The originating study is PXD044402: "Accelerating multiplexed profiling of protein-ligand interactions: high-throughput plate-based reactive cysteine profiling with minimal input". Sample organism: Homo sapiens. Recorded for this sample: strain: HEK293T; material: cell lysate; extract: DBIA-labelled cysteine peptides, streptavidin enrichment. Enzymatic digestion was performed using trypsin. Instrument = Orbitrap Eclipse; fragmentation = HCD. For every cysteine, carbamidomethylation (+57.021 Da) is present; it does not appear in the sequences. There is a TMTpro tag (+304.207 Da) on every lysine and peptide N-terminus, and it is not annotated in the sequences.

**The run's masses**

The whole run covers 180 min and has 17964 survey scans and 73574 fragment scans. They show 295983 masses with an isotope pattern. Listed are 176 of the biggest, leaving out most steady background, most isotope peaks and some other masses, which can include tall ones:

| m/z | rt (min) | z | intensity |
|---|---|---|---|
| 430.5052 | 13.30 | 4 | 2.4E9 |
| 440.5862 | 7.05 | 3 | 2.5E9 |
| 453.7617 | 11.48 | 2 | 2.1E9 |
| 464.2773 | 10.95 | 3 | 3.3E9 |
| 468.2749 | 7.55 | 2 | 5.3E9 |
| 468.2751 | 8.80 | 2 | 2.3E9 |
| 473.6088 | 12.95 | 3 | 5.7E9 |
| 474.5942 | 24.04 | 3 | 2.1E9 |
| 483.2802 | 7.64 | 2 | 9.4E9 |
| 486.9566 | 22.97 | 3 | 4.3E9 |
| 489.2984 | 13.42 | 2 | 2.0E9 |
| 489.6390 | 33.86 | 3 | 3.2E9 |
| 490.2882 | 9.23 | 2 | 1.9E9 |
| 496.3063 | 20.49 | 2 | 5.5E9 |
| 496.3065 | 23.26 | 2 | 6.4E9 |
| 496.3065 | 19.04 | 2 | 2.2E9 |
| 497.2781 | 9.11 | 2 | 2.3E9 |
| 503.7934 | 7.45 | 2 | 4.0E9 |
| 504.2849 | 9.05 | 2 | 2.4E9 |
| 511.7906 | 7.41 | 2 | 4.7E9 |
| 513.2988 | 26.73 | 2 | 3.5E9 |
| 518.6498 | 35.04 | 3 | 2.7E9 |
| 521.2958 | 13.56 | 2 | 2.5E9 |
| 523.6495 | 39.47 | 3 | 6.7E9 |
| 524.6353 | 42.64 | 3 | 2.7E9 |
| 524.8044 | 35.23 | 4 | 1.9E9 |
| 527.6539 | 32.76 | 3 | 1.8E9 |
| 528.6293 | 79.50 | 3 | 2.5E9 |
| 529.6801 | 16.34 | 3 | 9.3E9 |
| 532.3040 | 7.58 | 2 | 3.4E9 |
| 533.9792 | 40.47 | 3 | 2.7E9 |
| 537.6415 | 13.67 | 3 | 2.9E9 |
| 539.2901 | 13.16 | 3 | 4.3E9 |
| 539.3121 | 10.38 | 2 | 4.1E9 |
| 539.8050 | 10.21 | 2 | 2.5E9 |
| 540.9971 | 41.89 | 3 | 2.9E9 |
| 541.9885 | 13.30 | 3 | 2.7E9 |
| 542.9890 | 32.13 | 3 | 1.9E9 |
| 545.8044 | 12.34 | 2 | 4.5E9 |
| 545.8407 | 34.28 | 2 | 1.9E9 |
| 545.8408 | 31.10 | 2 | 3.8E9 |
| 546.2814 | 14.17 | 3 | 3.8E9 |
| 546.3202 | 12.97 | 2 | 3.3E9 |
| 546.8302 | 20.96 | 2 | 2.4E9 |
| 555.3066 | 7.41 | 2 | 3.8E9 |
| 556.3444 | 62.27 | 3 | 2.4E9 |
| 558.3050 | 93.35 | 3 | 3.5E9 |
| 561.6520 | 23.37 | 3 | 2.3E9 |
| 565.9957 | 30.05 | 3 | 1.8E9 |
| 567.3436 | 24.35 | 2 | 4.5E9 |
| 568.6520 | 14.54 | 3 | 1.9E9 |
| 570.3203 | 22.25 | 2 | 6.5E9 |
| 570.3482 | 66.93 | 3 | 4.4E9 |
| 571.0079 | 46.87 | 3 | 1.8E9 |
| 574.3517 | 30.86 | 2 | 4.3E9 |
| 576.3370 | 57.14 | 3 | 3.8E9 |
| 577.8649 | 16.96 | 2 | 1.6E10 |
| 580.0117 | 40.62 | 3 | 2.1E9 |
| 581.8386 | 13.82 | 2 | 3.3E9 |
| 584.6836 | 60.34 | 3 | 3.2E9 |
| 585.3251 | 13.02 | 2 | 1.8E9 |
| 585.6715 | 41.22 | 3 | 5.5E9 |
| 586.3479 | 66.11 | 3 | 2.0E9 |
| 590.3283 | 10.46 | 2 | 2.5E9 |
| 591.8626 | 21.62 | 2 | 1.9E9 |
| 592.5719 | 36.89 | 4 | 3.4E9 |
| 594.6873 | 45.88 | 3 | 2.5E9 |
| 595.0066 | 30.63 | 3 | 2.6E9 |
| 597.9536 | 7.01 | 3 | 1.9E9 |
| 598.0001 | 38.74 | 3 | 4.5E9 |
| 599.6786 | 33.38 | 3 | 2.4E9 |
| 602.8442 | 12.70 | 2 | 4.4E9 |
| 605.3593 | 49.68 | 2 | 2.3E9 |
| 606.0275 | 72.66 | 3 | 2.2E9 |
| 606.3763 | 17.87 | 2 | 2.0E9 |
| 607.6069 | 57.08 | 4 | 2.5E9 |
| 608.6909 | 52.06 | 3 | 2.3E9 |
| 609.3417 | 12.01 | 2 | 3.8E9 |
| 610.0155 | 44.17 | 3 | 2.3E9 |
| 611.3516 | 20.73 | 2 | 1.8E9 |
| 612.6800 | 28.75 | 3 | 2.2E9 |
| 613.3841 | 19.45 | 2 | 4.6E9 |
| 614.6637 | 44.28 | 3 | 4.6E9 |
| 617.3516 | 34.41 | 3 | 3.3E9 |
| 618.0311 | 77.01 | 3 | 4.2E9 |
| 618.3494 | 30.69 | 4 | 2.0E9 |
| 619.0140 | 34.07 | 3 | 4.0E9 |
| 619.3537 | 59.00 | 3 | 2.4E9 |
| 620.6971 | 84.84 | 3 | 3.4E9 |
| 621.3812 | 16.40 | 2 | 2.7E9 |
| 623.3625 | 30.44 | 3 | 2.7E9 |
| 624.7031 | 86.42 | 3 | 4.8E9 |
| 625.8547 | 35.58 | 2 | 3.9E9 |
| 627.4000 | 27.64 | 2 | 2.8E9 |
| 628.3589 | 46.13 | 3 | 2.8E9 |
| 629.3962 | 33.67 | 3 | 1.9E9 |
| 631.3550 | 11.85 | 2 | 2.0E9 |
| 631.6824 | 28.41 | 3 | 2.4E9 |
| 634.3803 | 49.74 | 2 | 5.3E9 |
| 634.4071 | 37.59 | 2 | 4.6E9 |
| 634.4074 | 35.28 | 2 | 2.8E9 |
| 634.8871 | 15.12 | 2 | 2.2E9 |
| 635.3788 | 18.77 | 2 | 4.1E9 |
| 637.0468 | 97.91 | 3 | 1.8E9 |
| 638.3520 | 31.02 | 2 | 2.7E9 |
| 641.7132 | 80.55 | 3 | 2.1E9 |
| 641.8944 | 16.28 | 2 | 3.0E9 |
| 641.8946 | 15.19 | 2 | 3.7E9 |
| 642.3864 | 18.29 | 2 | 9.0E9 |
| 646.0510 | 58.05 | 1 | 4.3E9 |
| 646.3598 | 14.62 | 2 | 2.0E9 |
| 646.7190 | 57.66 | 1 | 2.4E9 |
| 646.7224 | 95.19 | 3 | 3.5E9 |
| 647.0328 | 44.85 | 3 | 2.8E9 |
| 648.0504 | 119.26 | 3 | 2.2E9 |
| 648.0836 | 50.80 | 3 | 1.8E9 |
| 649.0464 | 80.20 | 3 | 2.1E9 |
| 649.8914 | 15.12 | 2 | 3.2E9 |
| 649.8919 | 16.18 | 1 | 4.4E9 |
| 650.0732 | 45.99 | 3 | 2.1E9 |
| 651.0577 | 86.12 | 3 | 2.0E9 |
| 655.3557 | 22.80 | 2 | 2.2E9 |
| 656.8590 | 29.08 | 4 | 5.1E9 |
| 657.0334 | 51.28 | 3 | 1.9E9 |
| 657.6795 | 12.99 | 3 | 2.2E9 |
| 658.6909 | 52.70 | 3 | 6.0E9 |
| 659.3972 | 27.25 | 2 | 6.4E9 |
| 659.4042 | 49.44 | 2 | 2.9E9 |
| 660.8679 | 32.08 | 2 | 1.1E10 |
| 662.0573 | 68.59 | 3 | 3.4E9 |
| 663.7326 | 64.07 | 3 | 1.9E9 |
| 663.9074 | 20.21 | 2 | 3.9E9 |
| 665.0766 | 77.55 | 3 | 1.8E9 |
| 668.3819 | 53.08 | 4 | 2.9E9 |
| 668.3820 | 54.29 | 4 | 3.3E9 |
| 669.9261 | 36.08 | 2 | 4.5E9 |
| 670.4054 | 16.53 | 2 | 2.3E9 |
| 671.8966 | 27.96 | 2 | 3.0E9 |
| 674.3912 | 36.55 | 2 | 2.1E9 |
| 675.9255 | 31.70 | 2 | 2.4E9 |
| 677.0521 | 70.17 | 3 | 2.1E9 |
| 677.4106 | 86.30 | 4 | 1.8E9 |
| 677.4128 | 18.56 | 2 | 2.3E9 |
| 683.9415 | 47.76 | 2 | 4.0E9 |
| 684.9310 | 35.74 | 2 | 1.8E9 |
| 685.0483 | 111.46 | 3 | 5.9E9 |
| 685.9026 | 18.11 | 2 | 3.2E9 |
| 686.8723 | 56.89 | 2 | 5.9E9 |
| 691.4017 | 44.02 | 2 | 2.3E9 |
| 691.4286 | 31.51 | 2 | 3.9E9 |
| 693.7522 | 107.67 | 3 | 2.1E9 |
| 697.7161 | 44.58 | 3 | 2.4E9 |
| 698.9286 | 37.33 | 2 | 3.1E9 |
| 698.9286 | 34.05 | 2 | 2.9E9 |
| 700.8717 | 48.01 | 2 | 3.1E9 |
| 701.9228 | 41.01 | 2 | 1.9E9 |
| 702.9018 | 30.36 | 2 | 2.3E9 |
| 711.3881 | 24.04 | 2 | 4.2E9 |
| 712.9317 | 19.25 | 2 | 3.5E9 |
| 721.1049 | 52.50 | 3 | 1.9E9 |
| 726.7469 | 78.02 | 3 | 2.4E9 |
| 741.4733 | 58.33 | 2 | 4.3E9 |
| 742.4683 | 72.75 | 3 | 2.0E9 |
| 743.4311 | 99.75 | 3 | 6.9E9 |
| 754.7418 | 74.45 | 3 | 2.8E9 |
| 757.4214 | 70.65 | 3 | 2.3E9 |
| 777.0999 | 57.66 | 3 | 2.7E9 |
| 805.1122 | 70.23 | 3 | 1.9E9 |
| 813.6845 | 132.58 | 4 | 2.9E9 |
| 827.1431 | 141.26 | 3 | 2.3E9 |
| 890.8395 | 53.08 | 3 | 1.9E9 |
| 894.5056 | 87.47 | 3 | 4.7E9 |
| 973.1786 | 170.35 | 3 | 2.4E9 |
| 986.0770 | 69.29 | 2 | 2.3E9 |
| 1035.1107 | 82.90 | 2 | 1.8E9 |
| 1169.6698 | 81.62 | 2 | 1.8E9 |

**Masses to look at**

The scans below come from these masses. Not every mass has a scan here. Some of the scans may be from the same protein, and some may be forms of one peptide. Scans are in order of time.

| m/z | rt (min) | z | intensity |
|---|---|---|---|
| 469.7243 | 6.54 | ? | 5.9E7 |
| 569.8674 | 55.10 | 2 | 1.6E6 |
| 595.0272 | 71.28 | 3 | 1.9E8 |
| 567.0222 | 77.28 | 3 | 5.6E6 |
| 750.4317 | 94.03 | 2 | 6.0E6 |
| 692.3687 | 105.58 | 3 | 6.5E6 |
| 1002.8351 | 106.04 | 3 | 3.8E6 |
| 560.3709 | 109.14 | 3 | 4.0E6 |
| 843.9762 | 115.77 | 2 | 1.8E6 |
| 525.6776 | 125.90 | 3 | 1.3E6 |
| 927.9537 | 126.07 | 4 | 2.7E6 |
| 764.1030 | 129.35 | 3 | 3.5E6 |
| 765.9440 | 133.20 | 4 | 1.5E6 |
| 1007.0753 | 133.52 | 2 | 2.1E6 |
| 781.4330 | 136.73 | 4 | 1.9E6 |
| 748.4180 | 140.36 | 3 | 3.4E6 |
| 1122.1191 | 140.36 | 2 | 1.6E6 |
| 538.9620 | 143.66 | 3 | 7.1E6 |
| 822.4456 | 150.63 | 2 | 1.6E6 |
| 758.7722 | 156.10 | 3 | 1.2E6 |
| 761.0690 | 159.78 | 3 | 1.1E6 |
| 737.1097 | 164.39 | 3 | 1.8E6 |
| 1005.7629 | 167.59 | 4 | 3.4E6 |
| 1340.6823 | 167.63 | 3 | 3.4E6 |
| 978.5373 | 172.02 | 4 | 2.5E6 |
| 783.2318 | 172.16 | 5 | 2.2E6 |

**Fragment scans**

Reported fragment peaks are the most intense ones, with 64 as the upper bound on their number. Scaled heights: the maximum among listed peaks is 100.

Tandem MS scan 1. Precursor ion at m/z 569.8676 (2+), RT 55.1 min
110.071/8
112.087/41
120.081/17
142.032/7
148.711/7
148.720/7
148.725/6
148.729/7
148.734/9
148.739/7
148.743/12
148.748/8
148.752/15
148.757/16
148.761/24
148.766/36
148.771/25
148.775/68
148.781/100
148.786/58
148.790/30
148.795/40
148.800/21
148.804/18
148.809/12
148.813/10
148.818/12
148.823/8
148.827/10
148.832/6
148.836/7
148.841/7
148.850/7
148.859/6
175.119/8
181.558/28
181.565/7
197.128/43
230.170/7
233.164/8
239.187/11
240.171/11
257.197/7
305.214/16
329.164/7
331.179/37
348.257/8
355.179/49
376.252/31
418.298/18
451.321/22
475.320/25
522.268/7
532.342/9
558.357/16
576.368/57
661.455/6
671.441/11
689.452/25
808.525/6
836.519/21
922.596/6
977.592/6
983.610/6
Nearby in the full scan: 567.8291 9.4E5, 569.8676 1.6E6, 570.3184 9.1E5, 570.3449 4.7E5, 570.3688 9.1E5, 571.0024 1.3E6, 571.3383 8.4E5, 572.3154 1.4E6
Candidates, best first: unassigned

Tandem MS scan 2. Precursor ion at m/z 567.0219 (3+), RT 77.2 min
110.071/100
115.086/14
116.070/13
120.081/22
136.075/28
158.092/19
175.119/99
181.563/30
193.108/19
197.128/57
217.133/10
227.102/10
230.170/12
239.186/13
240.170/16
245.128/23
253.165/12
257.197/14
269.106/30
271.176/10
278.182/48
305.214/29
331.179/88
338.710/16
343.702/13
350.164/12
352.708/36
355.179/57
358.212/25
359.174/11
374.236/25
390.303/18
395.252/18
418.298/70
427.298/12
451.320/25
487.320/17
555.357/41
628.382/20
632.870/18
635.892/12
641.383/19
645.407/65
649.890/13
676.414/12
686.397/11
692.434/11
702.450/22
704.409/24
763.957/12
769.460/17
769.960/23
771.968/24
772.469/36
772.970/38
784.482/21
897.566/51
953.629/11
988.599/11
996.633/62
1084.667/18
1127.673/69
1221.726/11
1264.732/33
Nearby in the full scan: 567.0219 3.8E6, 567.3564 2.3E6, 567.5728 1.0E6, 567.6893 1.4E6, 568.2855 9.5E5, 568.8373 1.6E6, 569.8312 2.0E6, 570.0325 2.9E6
Candidates, best first:
- LHMVLRPFLLR (99%)
Protein: SWI/SNF-related matrix-associated actin-dependent regulator of chromatin subfamily A member 5 (SMARCA5, O60264)
Peak assignments: 110.071 = Imm-H, 120.081 = Imm-F, 158.092 = y1-17, 175.119 = y1, 217.133 = internal PF-28, 245.128 = internal PF, 269.106 = internal HM, 271.176 = y2-17, 278.182 = b2^2+, 305.214 = tag ion, 343.702 = b3^2+, 358.212 = internal PFL, 390.303 = a1, 418.298 = b1, 555.357 = b2, 628.382 = y5-17, 632.870 = y10-17^2+, 641.383 = y10^2+, 645.407 = y5, 649.890 = b8^2+, 686.397 = b3, 784.482 = y6-17, 897.566 = y7-17, 996.633 = y8-17, 1127.673 = y9-17, 1264.732 = y10-17

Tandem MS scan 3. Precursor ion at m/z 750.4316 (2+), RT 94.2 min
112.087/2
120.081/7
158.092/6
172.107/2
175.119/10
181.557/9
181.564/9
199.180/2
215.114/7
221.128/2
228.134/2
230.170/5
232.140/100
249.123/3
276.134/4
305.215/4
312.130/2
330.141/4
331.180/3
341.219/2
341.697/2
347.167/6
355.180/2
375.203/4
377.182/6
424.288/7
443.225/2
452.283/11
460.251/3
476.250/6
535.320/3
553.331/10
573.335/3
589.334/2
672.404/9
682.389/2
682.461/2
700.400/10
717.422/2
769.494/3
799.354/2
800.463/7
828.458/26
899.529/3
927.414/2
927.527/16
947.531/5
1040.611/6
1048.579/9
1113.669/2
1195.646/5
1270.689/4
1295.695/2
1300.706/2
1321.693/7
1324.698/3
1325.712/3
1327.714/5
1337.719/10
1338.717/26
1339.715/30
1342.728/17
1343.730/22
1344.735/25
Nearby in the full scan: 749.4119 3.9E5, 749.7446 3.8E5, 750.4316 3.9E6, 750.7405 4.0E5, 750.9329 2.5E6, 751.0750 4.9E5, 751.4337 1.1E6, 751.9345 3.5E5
Candidates, best first:
- FTFQVIIDGR (99%)
Protein: Interferon-induced, double-stranded RNA-activated protein kinase (EIF2AK2, P19525)
Peak assignments: 112.087 = Imm-R-17, 120.081 = Imm-F, 158.092 = y1-17, 175.119 = y1, 215.114 = y2-17, 221.128 = internal TF-28, 228.134 = internal QV, 232.140 = y2, 249.123 = internal TF, 276.134 = internal FQ, 305.215 = tag ion, 330.141 = y3-17, 341.219 = internal QVI, 347.167 = y3, 375.203 = internal FQV, 377.182 = internal TFQ, 424.288 = a1, 443.225 = y4-17, 452.283 = b1, 460.251 = y4, 476.250 = internal TFQV, 535.320 = b2-18, 553.331 = b2, 573.335 = y5, 672.404 = y6, 682.389 = b3-18, 700.400 = b3, 800.463 = y7, 828.458 = b4, 899.529 = a5, 927.527 = b5, 947.531 = y8, 1040.611 = b6, 1048.579 = y9

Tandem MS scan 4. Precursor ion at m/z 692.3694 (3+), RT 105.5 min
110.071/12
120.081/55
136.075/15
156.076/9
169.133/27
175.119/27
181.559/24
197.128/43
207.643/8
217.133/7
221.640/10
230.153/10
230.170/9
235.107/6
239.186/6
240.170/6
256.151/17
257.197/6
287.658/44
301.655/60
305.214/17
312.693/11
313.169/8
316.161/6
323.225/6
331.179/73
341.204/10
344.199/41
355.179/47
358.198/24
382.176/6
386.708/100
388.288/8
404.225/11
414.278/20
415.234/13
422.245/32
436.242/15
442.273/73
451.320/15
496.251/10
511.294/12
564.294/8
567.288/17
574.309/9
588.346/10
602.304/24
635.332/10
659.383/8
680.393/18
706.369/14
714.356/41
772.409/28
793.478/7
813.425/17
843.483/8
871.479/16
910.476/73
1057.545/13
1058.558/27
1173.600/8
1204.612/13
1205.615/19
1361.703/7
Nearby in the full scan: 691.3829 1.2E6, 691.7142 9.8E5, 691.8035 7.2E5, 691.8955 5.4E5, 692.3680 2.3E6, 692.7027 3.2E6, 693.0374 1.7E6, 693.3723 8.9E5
Candidates, best first:
- HCLGVFFPVFAYASR (99%)
Protein: Condensin complex subunit 3 (NCAPG, Q9BPX3)
Peak assignments: 110.071 = Imm-H, 120.081 = Imm-F, 136.075 = Imm-Y, 169.133 = internal PV-28, 175.119 = y1, 197.128 = internal PV, 221.640 = b1^2+, 235.107 = internal AY, 301.655 = b2^2+, 305.214 = tag ion, 316.161 = y3-17, 344.199 = internal FPV, 358.198 = b3^2+, 382.176 = internal FAY, 386.708 = b4^2+, 414.278 = a1, 415.234 = internal PVFA, 436.242 = b5^2+, 442.273 = b1, 496.251 = y4, 567.288 = y5, 574.309 = a2, 602.304 = b2, 714.356 = y6, 772.409 = b4, 813.425 = y7, 843.483 = a5, 871.479 = b5, 910.476 = y8, 1057.545 = y9, 1204.612 = y10

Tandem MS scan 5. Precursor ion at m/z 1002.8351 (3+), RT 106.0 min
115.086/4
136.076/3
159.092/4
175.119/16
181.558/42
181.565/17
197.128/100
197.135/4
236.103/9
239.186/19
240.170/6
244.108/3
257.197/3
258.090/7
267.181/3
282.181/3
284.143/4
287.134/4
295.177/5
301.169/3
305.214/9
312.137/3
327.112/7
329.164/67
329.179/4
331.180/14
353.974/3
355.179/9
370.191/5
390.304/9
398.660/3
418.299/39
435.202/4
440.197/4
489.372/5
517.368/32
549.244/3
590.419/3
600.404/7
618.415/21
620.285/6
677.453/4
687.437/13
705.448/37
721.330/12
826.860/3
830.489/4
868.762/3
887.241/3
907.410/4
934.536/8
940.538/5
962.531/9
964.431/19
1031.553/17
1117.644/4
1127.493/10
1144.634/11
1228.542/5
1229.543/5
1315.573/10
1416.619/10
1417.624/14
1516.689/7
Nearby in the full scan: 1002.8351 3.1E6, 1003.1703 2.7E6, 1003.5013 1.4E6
Candidates, best first:
- NRLVSSPCCIVTSTYGWTANMER (90%)
Protein: Heat shock protein HSP 90-beta (HSP90AB1, P08238)
Peak assignments: 136.076 = Imm-Y, 159.092 = Imm-W, 175.119 = y1, 287.134 = y2-17, 305.214 = tag ion, 435.202 = y3, 549.244 = y4, 620.285 = y5, 721.330 = y6, 907.410 = y7, 964.431 = y8, 1127.493 = y9, 1228.542 = y10, 1229.543 = y10 iso1, 1315.573 = y11, 1416.619 = y12, 1417.624 = y12 iso1

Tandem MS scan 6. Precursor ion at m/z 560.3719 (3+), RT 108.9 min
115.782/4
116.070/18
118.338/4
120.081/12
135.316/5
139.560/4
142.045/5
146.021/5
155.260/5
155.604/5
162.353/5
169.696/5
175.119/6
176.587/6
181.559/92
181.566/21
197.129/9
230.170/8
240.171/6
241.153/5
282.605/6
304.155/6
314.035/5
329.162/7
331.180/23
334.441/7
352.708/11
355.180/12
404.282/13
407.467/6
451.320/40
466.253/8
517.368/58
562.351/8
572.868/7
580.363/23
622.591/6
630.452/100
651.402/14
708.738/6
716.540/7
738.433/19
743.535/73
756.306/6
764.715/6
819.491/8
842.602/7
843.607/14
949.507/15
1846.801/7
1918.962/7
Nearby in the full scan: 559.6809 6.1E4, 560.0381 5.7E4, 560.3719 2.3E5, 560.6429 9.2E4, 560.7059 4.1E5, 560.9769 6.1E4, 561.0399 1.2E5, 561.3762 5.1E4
Candidates, best first:
- VLILVVSAEK (99%)
Protein: Diphosphomevalonate decarboxylase (MVD, P53602)
Peak assignments: 404.282 = b1, 451.320 = y1, 517.368 = b2, 562.351 = y2-18, 572.868 = y8-18^2+, 580.363 = y2, 630.452 = b3, 651.402 = y3, 738.433 = y4, 743.535 = b4, 819.491 = y5-18, 842.602 = b5

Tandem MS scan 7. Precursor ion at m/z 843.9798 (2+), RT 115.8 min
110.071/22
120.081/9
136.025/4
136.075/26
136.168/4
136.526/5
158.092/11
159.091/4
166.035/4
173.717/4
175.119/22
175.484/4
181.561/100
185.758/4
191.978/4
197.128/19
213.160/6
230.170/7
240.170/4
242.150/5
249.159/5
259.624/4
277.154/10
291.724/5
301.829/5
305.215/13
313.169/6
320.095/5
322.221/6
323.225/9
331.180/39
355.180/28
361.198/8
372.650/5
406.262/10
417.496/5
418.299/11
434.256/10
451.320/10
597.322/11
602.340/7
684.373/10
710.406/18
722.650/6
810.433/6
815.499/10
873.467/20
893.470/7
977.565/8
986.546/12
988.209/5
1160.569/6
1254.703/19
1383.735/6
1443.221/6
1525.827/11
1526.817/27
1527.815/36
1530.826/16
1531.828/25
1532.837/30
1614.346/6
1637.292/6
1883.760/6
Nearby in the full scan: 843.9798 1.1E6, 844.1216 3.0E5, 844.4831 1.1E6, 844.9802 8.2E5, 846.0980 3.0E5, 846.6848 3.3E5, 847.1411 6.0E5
Candidates, best first:
- EYIYLVIQWR (99%)
Protein: E3 ubiquitin-protein ligase NEDD4 (NEDD4, P46934)
Peak assignments: 136.075 = Imm-Y, 158.092 = y1-17, 159.091 = Imm-W, 175.119 = y1, 305.215 = tag ion, 361.198 = y2, 406.262 = a1, 434.256 = b1, 597.322 = b2, 602.340 = y4, 710.406 = b3, 873.467 = b4, 977.565 = y7, 986.546 = b5

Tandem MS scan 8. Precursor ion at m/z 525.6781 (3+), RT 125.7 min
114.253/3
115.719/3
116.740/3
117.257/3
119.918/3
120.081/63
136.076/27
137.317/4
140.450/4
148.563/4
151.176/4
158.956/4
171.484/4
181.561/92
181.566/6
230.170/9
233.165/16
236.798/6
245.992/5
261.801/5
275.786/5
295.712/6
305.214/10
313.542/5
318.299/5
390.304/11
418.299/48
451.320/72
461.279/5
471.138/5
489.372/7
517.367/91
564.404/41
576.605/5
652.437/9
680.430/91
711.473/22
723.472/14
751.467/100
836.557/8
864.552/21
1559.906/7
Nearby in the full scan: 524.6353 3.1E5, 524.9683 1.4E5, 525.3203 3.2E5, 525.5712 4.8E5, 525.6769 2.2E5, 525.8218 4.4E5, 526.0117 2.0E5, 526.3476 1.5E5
Candidates, best first:
- LVYAIFLK (99%)
Protein: Plasma alpha-L-fucosidase (FUCA2, Q9BTY2)
Peak assignments: 120.081 = Imm-F, 136.076 = Imm-Y, 305.214 = tag ion, 390.304 = a1, 418.299 = b1, 451.320 = y1, 489.372 = a2, 517.367 = b2, 564.404 = y2, 652.437 = a3, 680.430 = b3, 711.473 = y3, 723.472 = a4, 751.467 = b4, 836.557 = a5, 864.552 = b5

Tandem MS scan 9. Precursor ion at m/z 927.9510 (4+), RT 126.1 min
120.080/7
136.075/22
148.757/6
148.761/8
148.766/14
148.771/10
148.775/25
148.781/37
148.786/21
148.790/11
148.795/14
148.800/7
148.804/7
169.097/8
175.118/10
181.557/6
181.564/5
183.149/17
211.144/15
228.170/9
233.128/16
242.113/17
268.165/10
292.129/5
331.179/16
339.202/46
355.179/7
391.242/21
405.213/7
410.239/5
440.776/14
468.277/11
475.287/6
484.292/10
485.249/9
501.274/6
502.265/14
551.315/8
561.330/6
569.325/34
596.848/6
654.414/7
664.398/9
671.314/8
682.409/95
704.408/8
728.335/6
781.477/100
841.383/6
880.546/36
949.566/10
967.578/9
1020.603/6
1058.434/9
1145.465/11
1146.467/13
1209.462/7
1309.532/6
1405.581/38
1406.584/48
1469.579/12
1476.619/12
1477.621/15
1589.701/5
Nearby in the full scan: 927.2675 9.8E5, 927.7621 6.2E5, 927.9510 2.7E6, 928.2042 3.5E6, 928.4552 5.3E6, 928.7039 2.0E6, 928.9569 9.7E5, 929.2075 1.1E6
Candidates, best first:
- YTIVVSATASDAAPLQYLAPYSGCSM[+15.9949]GEYFR (90%)
Protein: ATP synthase F(1) complex subunit alpha, mitochondrial (ATP5F1A, P25705)
Peak assignments: 120.080 = Imm-F, 136.075 = Imm-Y, 175.118 = y1, 339.202 = internal PLQ, 405.213 = internal LQY, 410.239 = internal APLQ, 468.277 = b1, 485.249 = y3, 502.265 = internal PLQY, 551.315 = b2-18, 569.325 = b2, 654.414 = a3, 664.398 = b3-18, 671.314 = y5, 682.409 = b3, 781.477 = b4, 841.383 = y7-64, 880.546 = b5, 949.566 = b6-18, 967.578 = b6, 1020.603 = b7-18, 1058.434 = y9-64, 1145.465 = y10-64, 1146.467 = y10-64 iso1, 1209.462 = y10, 1405.581 = y12-64, 1406.584 = y12-64 iso1, 1469.579 = y12, 1476.619 = y13-64, 1477.621 = y13-64 iso1, 1589.701 = y14-64

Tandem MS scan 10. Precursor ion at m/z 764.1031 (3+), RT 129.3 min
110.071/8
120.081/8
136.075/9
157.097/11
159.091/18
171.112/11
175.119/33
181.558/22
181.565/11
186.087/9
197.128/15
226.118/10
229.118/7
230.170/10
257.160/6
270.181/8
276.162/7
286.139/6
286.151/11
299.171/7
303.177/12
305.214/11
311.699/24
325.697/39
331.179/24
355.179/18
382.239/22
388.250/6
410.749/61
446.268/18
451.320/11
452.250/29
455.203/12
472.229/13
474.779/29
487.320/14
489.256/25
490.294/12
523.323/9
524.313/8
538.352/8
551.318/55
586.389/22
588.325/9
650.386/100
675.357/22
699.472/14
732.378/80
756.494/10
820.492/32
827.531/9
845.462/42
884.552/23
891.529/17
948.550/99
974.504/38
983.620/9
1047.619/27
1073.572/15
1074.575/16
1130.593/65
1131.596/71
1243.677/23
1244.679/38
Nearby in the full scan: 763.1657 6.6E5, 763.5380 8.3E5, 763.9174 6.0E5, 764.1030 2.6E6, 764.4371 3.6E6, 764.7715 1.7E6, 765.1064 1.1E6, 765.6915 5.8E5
Candidates, best first:
- M[+15.9949]VVIGAGVIGVELGSVWQR (99%)
Protein: Dihydrolipoyl dehydrogenase, mitochondrial (DLD, P09622)
Peak assignments: 157.097 = internal GV, 159.091 = Imm-W, 171.112 = internal IG, 175.119 = y1, 186.087 = internal GAG, 229.118 = internal VE, 270.181 = internal VIG, 286.139 = internal GVE, 286.151 = y2-17, 299.171 = internal IGAG, 303.177 = y2, 305.214 = tag ion, 452.250 = b1, 472.229 = y3-17, 487.320 = b2-64, 489.256 = y3, 523.323 = a2, 551.318 = b2, 586.389 = b3-64, 588.325 = y4, 650.386 = b3, 675.357 = y5, 699.472 = b4-64, 732.378 = y6, 756.494 = b5-64, 820.492 = b5, 827.531 = b6-64, 845.462 = y7, 884.552 = b7-64, 891.529 = b6, 948.550 = b7, 974.504 = y8, 983.620 = b8-64, 1047.619 = b8, 1073.572 = y9, 1074.575 = y9 iso1, 1130.593 = y10, 1131.596 = y10 iso1, 1243.677 = y11

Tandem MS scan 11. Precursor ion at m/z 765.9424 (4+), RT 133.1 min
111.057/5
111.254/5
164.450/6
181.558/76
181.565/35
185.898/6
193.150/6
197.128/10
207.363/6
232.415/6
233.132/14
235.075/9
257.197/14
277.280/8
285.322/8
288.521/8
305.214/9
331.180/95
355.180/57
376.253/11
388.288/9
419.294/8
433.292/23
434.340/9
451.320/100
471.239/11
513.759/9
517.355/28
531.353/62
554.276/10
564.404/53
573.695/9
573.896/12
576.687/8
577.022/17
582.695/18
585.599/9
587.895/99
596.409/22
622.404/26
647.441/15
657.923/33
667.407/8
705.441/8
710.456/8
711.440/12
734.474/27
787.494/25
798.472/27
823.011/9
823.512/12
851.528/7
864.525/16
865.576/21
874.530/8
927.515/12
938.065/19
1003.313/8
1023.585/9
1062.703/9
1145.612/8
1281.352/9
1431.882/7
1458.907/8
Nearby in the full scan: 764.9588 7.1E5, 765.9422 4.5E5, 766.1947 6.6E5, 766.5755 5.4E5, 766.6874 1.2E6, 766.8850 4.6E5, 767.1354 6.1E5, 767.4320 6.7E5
Candidates, best first: unassigned

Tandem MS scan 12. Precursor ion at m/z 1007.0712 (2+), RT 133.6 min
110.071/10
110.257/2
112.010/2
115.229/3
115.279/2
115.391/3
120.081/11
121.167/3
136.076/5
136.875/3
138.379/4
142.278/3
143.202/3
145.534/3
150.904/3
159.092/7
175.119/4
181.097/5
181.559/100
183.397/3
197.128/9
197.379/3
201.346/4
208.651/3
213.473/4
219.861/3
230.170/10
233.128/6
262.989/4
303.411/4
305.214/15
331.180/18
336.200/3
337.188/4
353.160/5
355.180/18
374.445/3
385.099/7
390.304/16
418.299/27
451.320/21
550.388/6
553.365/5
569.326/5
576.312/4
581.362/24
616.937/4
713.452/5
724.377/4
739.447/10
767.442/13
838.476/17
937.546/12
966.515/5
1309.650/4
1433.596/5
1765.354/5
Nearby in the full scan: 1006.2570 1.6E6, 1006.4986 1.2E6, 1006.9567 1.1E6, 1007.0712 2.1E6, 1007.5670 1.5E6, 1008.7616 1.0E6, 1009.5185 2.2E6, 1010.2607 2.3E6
Candidates, best first:
- LYWAVFSEYVK (95%)
Protein: Dihydroxyacetone phosphate acyltransferase (GNPAT, O15228)
Peak assignments: 120.081 = Imm-F, 136.076 = Imm-Y, 159.092 = Imm-W, 305.214 = tag ion, 390.304 = a1, 418.299 = b1, 451.320 = y1, 550.388 = y2, 553.365 = a2, 581.362 = b2, 713.452 = y3, 739.447 = a3, 767.442 = b3, 838.476 = b4, 937.546 = b5

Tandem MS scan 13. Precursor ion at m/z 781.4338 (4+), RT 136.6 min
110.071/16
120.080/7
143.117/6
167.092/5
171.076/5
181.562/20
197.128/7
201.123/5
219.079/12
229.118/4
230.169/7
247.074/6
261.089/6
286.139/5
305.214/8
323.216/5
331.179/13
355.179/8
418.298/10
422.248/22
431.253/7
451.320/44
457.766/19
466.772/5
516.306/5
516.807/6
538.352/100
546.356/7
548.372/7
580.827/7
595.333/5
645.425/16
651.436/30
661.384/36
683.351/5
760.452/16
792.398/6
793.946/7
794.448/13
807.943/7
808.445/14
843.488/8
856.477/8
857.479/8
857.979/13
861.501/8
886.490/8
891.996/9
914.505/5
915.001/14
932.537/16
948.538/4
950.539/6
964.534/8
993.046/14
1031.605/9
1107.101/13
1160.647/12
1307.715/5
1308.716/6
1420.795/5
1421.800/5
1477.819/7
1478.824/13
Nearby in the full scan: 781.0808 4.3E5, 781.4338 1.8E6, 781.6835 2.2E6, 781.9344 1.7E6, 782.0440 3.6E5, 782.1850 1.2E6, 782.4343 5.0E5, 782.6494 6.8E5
Candidates, best first:
- LGADVTAVEFLGHVGGVGIDMEISK (99%)
Protein: Dihydrolipoyl dehydrogenase, mitochondrial (DLD, P09622)
Peak assignments: 110.071 = Imm-H, 120.080 = Imm-F, 201.123 = internal VT, 219.079 = internal DM-28, 229.118 = internal VE, 247.074 = internal DM, 261.089 = internal ME, 286.139 = internal ADV, 305.214 = tag ion, 418.298 = b1, 451.320 = y1, 538.352 = y2, 546.356 = b3, 651.436 = y3, 661.384 = b4, 760.452 = b5, 807.943 = b13^2+, 843.488 = b6-18, 857.479 = b14^2+, 857.979 = b14^2+ iso1, 861.501 = b6, 914.505 = b16^2+, 932.537 = b7, 1031.605 = b8, 1160.647 = b9, 1307.715 = b10, 1308.716 = b10 iso1, 1420.795 = b11, 1421.800 = b11 iso1, 1477.819 = b12, 1478.824 = b12 iso1

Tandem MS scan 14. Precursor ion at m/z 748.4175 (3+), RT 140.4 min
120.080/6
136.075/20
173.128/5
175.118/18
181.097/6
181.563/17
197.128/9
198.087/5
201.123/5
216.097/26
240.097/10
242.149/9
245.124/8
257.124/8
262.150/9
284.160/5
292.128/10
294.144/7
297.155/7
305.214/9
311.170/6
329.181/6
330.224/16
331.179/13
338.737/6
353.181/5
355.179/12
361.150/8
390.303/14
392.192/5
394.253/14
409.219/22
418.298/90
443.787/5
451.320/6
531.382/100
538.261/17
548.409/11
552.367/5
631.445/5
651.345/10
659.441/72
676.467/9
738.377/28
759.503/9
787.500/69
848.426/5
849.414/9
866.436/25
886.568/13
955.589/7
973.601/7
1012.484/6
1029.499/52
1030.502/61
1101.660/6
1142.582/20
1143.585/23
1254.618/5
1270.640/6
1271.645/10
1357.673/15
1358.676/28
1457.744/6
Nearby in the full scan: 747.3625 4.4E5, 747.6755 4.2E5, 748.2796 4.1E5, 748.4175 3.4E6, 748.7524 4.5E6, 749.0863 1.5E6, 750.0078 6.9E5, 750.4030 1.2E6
Candidates, best first:
- LLQQVSQIYQSIEFSR (99%)
Protein: Eukaryotic translation initiation factor 3 subunit A (EIF3A, Q14152)
Peak assignments: 120.080 = Imm-F, 136.075 = Imm-Y, 173.128 = internal SI-28, 175.118 = y1, 198.087 = internal SQ-18, 201.123 = internal SI, 216.097 = internal SQ, 242.149 = internal LQ, 245.124 = y2-17, 257.124 = internal QQ, 262.150 = y2, 292.128 = internal YQ, 305.214 = tag ion, 311.170 = internal SQI-18, 329.181 = internal SQI, 390.303 = a1, 392.192 = y3-17, 409.219 = y3, 418.298 = b1, 531.382 = b2, 538.261 = y4, 631.445 = a3, 651.345 = y5, 659.441 = b3, 738.377 = y6, 759.503 = a4, 787.500 = b4, 848.426 = y7-18, 849.414 = y7-17, 866.436 = y7, 886.568 = b5, 955.589 = b6-18, 973.601 = b6, 1029.499 = y8, 1030.502 = y8 iso1, 1101.660 = b7, 1142.582 = y9, 1143.585 = y9 iso1, 1270.640 = y10, 1357.673 = y11

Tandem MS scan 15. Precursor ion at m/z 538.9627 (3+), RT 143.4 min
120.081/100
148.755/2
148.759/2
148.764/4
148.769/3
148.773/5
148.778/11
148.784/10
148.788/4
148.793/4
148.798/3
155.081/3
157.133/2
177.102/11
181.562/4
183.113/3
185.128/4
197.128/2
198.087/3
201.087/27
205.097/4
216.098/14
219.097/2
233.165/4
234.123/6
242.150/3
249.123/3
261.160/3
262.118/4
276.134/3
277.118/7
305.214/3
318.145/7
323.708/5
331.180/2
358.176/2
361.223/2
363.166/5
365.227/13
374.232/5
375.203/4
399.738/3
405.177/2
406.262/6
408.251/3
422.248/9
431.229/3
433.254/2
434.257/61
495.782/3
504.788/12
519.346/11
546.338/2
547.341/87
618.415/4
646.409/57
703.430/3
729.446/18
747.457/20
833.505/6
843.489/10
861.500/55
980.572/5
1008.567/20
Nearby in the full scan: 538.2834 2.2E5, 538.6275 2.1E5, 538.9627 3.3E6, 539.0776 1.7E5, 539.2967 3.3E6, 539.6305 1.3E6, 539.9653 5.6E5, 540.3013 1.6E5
Candidates, best first:
- EIVTNFLAGFEA (99%)
Protein: ATP synthase F(1) complex subunit alpha, mitochondrial (ATP5F1A, P25705)
Peak assignments: 120.081 = Imm-F, 157.133 = internal LA-28, 177.102 = internal GF-28, 185.128 = internal LA, 198.087 = internal TN-18, 201.087 = y2-18, 205.097 = internal GF, 216.098 = internal TN, 219.097 = y2, 233.165 = internal FL-28, 234.123 = internal NF-28, 242.150 = internal LAG, 249.123 = internal FE-28, 261.160 = internal FL, 262.118 = internal NF, 276.134 = internal AGF, 277.118 = internal FE, 305.214 = tag ion, 363.166 = internal TNF, 375.203 = internal NFL, 405.177 = y4-18, 406.262 = a1, 434.257 = b1, 519.346 = a2, 547.341 = b2, 618.415 = a3, 646.409 = b3, 729.446 = b4-18, 747.457 = b4, 833.505 = a5, 843.489 = b5-18, 861.500 = b5, 980.572 = a6, 1008.567 = b6

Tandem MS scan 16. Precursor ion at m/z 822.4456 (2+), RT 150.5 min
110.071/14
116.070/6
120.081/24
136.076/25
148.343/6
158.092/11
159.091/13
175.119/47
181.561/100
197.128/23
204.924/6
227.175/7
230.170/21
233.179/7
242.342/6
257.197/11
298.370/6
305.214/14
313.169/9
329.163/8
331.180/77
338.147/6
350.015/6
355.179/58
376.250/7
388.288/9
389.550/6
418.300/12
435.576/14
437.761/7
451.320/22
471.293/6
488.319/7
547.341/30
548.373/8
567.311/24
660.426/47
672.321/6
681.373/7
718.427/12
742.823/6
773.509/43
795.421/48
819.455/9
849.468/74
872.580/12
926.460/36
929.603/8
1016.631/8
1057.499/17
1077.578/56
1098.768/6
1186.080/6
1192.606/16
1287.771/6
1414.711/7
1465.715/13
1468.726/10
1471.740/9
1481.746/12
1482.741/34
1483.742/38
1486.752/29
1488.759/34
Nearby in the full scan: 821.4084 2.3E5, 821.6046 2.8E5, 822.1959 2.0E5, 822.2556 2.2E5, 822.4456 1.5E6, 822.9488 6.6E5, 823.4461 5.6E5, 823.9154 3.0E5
Candidates, best first:
- FDIDMMVSLLR (99%)
Protein: Mitochondrial assembly of ribosomal large subunit protein 1 (MALSU1, Q96EH3)
Peak assignments: 120.081 = Imm-F, 158.092 = y1-17, 175.119 = y1, 305.214 = tag ion, 471.293 = y4-17, 488.319 = y4, 567.311 = b2, 718.427 = y6, 795.421 = b4, 849.468 = y7, 926.460 = b5, 1057.499 = b6, 1077.578 = y9, 1192.606 = y10

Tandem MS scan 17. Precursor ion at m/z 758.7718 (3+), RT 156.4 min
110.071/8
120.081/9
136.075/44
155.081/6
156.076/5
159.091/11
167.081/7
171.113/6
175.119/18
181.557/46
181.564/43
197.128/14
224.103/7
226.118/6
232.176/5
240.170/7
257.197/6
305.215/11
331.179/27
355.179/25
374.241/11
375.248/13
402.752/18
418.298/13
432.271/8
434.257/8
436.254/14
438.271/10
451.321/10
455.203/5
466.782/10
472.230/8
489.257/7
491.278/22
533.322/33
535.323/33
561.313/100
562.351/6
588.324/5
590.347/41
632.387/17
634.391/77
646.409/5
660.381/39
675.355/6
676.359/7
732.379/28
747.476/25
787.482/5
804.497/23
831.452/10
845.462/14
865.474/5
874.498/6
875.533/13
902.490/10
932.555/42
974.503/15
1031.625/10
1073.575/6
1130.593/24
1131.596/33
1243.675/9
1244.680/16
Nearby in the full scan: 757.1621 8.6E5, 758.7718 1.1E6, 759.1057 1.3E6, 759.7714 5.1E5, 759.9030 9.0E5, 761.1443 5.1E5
Compared with scan 10, this peptide measures about 15.99 Da lighter. Recurring here: scan 10's y4, y5, y6, y7, y8, y9, y10 and y11. Shifted by that mass: that scan's b1 to 436.254, b2 to 535.323, b3 to 634.391, b5 to 804.497, b6 to 875.533.
Candidates, best first:
- MVVIGAGVIGVELGSVWQR (99%)
Protein: Dihydrolipoyl dehydrogenase, mitochondrial (DLD, P09622)
Peak assignments: 159.091 = Imm-W, 175.119 = y1, 305.215 = tag ion, 436.254 = b1, 472.230 = y3-17, 489.257 = y3, 535.323 = b2, 588.324 = y4, 634.391 = b3, 675.355 = y5, 732.379 = y6, 747.476 = b4, 804.497 = b5, 845.462 = y7, 875.533 = b6, 932.555 = b7, 974.503 = y8, 1031.625 = b8, 1073.575 = y9, 1130.593 = y10, 1131.596 = y10 iso1, 1243.675 = y11

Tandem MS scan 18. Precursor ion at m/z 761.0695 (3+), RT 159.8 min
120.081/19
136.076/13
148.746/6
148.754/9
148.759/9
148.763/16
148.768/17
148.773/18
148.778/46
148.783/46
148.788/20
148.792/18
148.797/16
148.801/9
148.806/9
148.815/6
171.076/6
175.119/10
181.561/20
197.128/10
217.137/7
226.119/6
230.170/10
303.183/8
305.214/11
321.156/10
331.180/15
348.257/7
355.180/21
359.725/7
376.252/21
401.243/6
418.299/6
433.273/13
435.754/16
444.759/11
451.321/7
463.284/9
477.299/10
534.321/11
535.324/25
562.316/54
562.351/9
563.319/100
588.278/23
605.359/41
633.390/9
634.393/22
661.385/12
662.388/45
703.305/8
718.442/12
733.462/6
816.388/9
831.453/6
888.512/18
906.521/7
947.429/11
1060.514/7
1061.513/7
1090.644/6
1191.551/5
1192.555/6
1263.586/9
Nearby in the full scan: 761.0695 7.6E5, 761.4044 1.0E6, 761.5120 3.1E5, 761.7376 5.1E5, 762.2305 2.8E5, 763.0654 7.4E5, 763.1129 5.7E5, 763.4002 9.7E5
Candidates, best first:
- TAQLTSLAMLMLDSYYR (98%)
Protein: Phosphatidylinositol-3-phosphate phosphatase MTMR1 (MTMR1, Q13613)
Peak assignments: 136.076 = Imm-Y, 175.119 = y1, 305.214 = tag ion, 321.156 = y2-17, 477.299 = b2, 588.278 = y4, 605.359 = b3, 703.305 = y5, 718.442 = b4, 816.388 = y6, 888.512 = b6-18, 906.521 = b6, 947.429 = y7, 1060.514 = y8, 1061.513 = y8 iso1, 1090.644 = b8, 1191.551 = y9, 1192.555 = y9 iso1

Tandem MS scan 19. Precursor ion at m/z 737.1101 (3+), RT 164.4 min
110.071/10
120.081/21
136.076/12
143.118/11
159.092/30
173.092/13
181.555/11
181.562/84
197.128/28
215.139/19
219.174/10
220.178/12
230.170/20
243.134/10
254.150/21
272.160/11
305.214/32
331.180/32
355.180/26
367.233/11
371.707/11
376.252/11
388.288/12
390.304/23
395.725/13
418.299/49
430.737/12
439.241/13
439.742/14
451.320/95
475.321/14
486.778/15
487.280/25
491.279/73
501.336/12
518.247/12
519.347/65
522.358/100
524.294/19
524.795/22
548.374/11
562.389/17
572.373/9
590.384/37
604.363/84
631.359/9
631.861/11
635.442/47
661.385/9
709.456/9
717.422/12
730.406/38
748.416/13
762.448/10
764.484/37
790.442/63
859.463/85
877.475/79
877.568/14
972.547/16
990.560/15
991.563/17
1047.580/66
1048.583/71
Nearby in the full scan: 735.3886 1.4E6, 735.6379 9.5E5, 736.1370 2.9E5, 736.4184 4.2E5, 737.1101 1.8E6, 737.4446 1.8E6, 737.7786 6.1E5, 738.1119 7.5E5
Candidates, best first:
- ADIWSLGITAIELAK (99%)
Protein: Serine/threonine-protein kinase 25 (STK25, O00506) (or a close relative)
Peak assignments: 159.092 = Imm-W, 173.092 = internal TA, 197.128 = internal IT-18, 215.139 = internal IT, 243.134 = internal IE, 254.150 = internal GIT-18, 272.160 = internal GIT, 305.214 = tag ion, 376.252 = b1, 451.320 = y1, 491.279 = b2, 522.358 = y2, 604.363 = b3, 635.442 = y3, 762.448 = a4, 764.484 = y4, 790.442 = b4, 859.463 = b5-18, 877.475 = b5, 877.568 = y5, 972.547 = b6-18, 990.560 = b6, 991.563 = b6 iso1, 1047.580 = b7, 1048.583 = b7 iso1

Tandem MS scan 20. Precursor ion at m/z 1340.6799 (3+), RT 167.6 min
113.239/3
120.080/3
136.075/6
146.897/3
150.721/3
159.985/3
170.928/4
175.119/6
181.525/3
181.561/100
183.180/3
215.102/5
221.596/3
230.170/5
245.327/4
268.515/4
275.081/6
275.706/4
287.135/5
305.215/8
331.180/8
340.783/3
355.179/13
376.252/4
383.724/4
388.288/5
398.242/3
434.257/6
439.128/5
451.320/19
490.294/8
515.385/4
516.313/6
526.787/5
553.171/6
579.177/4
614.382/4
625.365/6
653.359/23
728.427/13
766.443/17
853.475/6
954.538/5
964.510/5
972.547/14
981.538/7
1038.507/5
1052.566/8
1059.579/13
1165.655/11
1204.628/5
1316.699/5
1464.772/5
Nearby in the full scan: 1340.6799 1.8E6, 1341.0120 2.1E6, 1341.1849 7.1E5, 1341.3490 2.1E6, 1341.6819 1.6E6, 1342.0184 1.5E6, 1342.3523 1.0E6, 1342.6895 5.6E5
Candidates, best first:
- ANYLSQALQAGTVWVNCYDVFGAQSPFGGYK (90%)
Protein: Aldehyde dehydrogenase, mitochondrial (ALDH2, P05091)
Peak assignments: 120.080 = Imm-F, 136.075 = Imm-Y, 287.135 = internal SQA, 305.215 = tag ion, 376.252 = b1, 439.128 = internal CYD, 451.320 = y1, 490.294 = b2, 553.171 = internal NCYD, 614.382 = y2, 625.365 = a3, 653.359 = b3, 728.427 = y4, 766.443 = b4, 853.475 = b5, 964.510 = b6-17, 972.547 = y6, 981.538 = b6, 1052.566 = b7, 1059.579 = y7, 1165.655 = b8

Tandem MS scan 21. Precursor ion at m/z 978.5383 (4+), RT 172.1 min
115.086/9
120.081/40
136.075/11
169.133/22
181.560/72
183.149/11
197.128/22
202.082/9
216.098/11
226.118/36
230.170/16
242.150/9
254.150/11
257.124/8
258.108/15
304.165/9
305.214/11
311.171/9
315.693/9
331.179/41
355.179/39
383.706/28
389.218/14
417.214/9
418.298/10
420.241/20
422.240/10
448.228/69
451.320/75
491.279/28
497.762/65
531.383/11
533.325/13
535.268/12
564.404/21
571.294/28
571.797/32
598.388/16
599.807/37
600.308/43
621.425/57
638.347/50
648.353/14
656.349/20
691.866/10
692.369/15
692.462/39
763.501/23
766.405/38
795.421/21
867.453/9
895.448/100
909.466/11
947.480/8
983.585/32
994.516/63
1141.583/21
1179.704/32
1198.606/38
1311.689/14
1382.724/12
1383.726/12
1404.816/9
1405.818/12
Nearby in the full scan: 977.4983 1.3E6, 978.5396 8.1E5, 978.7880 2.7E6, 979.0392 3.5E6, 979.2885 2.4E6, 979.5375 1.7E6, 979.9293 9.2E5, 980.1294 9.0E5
Candidates, best first:
- DAFQEVFGLAVVVGEAGQSNIAPQPVGYAAGLK (99%)
Protein: Protein PRRC1 (PRRC1, Q96M27)
Peak assignments: 120.081 = Imm-F, 136.075 = Imm-Y, 169.133 = internal PV-28, 197.128 = internal PV, 202.082 = internal SN, 216.098 = internal QS, 226.118 = internal PQ, 242.150 = internal GLA, 254.150 = internal PVG, 257.124 = internal AGQ, 258.108 = internal QE, 304.165 = internal VFG, 305.214 = tag ion, 389.218 = internal FGLA, 417.214 = internal PVGY, 420.241 = b1, 422.240 = internal PQPV, 451.320 = y1, 491.279 = b2, 564.404 = y2, 621.425 = y3, 638.347 = b3, 692.462 = y4, 763.501 = y5, 766.405 = b4, 867.453 = a5, 895.448 = b5, 983.585 = y7, 994.516 = b6, 1141.583 = b7, 1179.704 = y9, 1198.606 = b8, 1311.689 = b9, 1382.724 = b10, 1383.726 = b10 iso1, 1404.816 = y11, 1405.818 = y11 iso1

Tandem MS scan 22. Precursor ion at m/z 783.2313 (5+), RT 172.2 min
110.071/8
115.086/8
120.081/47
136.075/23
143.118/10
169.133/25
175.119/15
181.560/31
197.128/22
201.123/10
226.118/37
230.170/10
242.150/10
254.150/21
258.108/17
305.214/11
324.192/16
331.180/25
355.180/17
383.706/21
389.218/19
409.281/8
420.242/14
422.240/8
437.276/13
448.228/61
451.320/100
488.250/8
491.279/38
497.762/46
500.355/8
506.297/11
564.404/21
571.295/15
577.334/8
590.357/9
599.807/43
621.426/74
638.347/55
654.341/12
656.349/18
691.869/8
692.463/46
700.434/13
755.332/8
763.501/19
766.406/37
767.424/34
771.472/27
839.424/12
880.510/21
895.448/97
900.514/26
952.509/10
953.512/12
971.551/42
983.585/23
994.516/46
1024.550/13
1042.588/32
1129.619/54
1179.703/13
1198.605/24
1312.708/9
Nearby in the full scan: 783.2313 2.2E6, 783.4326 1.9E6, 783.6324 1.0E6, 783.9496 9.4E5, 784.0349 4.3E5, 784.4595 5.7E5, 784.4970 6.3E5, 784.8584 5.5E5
Candidates, best first:
- DAFQEVFGLAVVVGEAGQSNIAPQPVGYAAGLK at M+1 (85%)
- anything else (15%)
Protein: Protein PRRC1 (PRRC1, Q96M27)
Peak assignments: 120.081 = Imm-F, 136.075 = Imm-Y, 169.133 = internal PV-28, 197.128 = internal PV, 226.118 = internal PQ, 242.150 = internal GLA, 254.150 = internal PVG, 258.108 = internal QE, 305.214 = tag ion, 389.218 = internal FGLA, 420.242 = b1, 422.240 = internal PQPV, 451.320 = y1, 488.250 = internal PVGYA, 491.279 = b2, 564.404 = y2, 590.357 = y9^2+, 621.426 = y3, 638.347 = b3, 692.463 = y4, 763.501 = y5, 766.406 = b4, 895.448 = b5, 983.585 = y7, 994.516 = b6, 1179.703 = y9, 1198.605 = b8

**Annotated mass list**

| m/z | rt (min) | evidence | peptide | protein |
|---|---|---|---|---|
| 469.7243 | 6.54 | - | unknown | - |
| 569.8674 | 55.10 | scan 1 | unknown | - |
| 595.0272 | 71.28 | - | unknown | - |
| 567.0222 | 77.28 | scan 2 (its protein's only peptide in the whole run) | LHMVLRPFLLR | SMARCA5 (rests on one peptide) |
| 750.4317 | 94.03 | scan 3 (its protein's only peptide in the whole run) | FTFQVIIDGR | EIF2AK2 (rests on one peptide) |
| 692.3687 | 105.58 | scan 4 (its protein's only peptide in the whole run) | HCLGVFFPVFAYASR | NCAPG (rests on one peptide) |
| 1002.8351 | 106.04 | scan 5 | NRLVSSPCCIVTSTYGWTANMER | HSP90AB1 |
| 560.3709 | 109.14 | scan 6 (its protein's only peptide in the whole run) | VLILVVSAEK | MVD (rests on one peptide) |
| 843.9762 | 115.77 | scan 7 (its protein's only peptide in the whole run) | EYIYLVIQWR | NEDD4 (rests on one peptide) |
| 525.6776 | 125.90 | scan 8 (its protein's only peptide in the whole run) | LVYAIFLK | FUCA2 (rests on one peptide) |
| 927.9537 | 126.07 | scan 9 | YTIVVSATASDAAPLQYLAPYSGCSM[+15.9949]GEYFR | ATP5F1A |
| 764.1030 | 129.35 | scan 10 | M[+15.9949]VVIGAGVIGVELGSVWQR | DLD |
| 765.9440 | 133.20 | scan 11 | unknown | - |
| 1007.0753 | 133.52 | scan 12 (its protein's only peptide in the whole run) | LYWAVFSEYVK | GNPAT (rests on one peptide) |
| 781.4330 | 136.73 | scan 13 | LGADVTAVEFLGHVGGVGIDMEISK | DLD |
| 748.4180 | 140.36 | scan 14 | LLQQVSQIYQSIEFSR | EIF3A |
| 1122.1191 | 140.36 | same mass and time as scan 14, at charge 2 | LLQQVSQIYQSIEFSR | EIF3A |
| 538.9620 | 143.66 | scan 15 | EIVTNFLAGFEA | ATP5F1A |
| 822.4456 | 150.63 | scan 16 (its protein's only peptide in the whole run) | FDIDMMVSLLR | MALSU1 (rests on one peptide) |
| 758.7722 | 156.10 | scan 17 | MVVIGAGVIGVELGSVWQR | DLD |
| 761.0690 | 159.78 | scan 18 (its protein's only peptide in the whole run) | TAQLTSLAMLMLDSYYR | MTMR1 (rests on one peptide) |
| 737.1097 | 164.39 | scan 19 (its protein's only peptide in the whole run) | ADIWSLGITAIELAK | STK25 (or a close relative) (rests on one peptide) |
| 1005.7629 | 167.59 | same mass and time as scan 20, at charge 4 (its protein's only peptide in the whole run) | ANYLSQALQAGTVWVNCYDVFGAQSPFGGYK | ALDH2 (rests on one peptide) |
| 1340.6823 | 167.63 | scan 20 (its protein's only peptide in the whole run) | ANYLSQALQAGTVWVNCYDVFGAQSPFGGYK | ALDH2 (rests on one peptide) |
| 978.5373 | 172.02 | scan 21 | DAFQEVFGLAVVVGEAGQSNIAPQPVGYAAGLK | PRRC1 |
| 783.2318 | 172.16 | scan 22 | DAFQEVFGLAVVVGEAGQSNIAPQPVGYAAGLK at M+1 | PRRC1 |

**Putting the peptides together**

- Scans 9 and 15: 2 peptides of ATP synthase F(1) complex subunit alpha, mitochondrial (ATP5F1A, P25705). These scans cover residues 271-301 and 542-553 of its 553 residues.
- Scans 10, 13 and 17: 2 peptides of Dihydrolipoyl dehydrogenase, mitochondrial (DLD, P09622). These scans cover residues 216-259 of its 509 residues.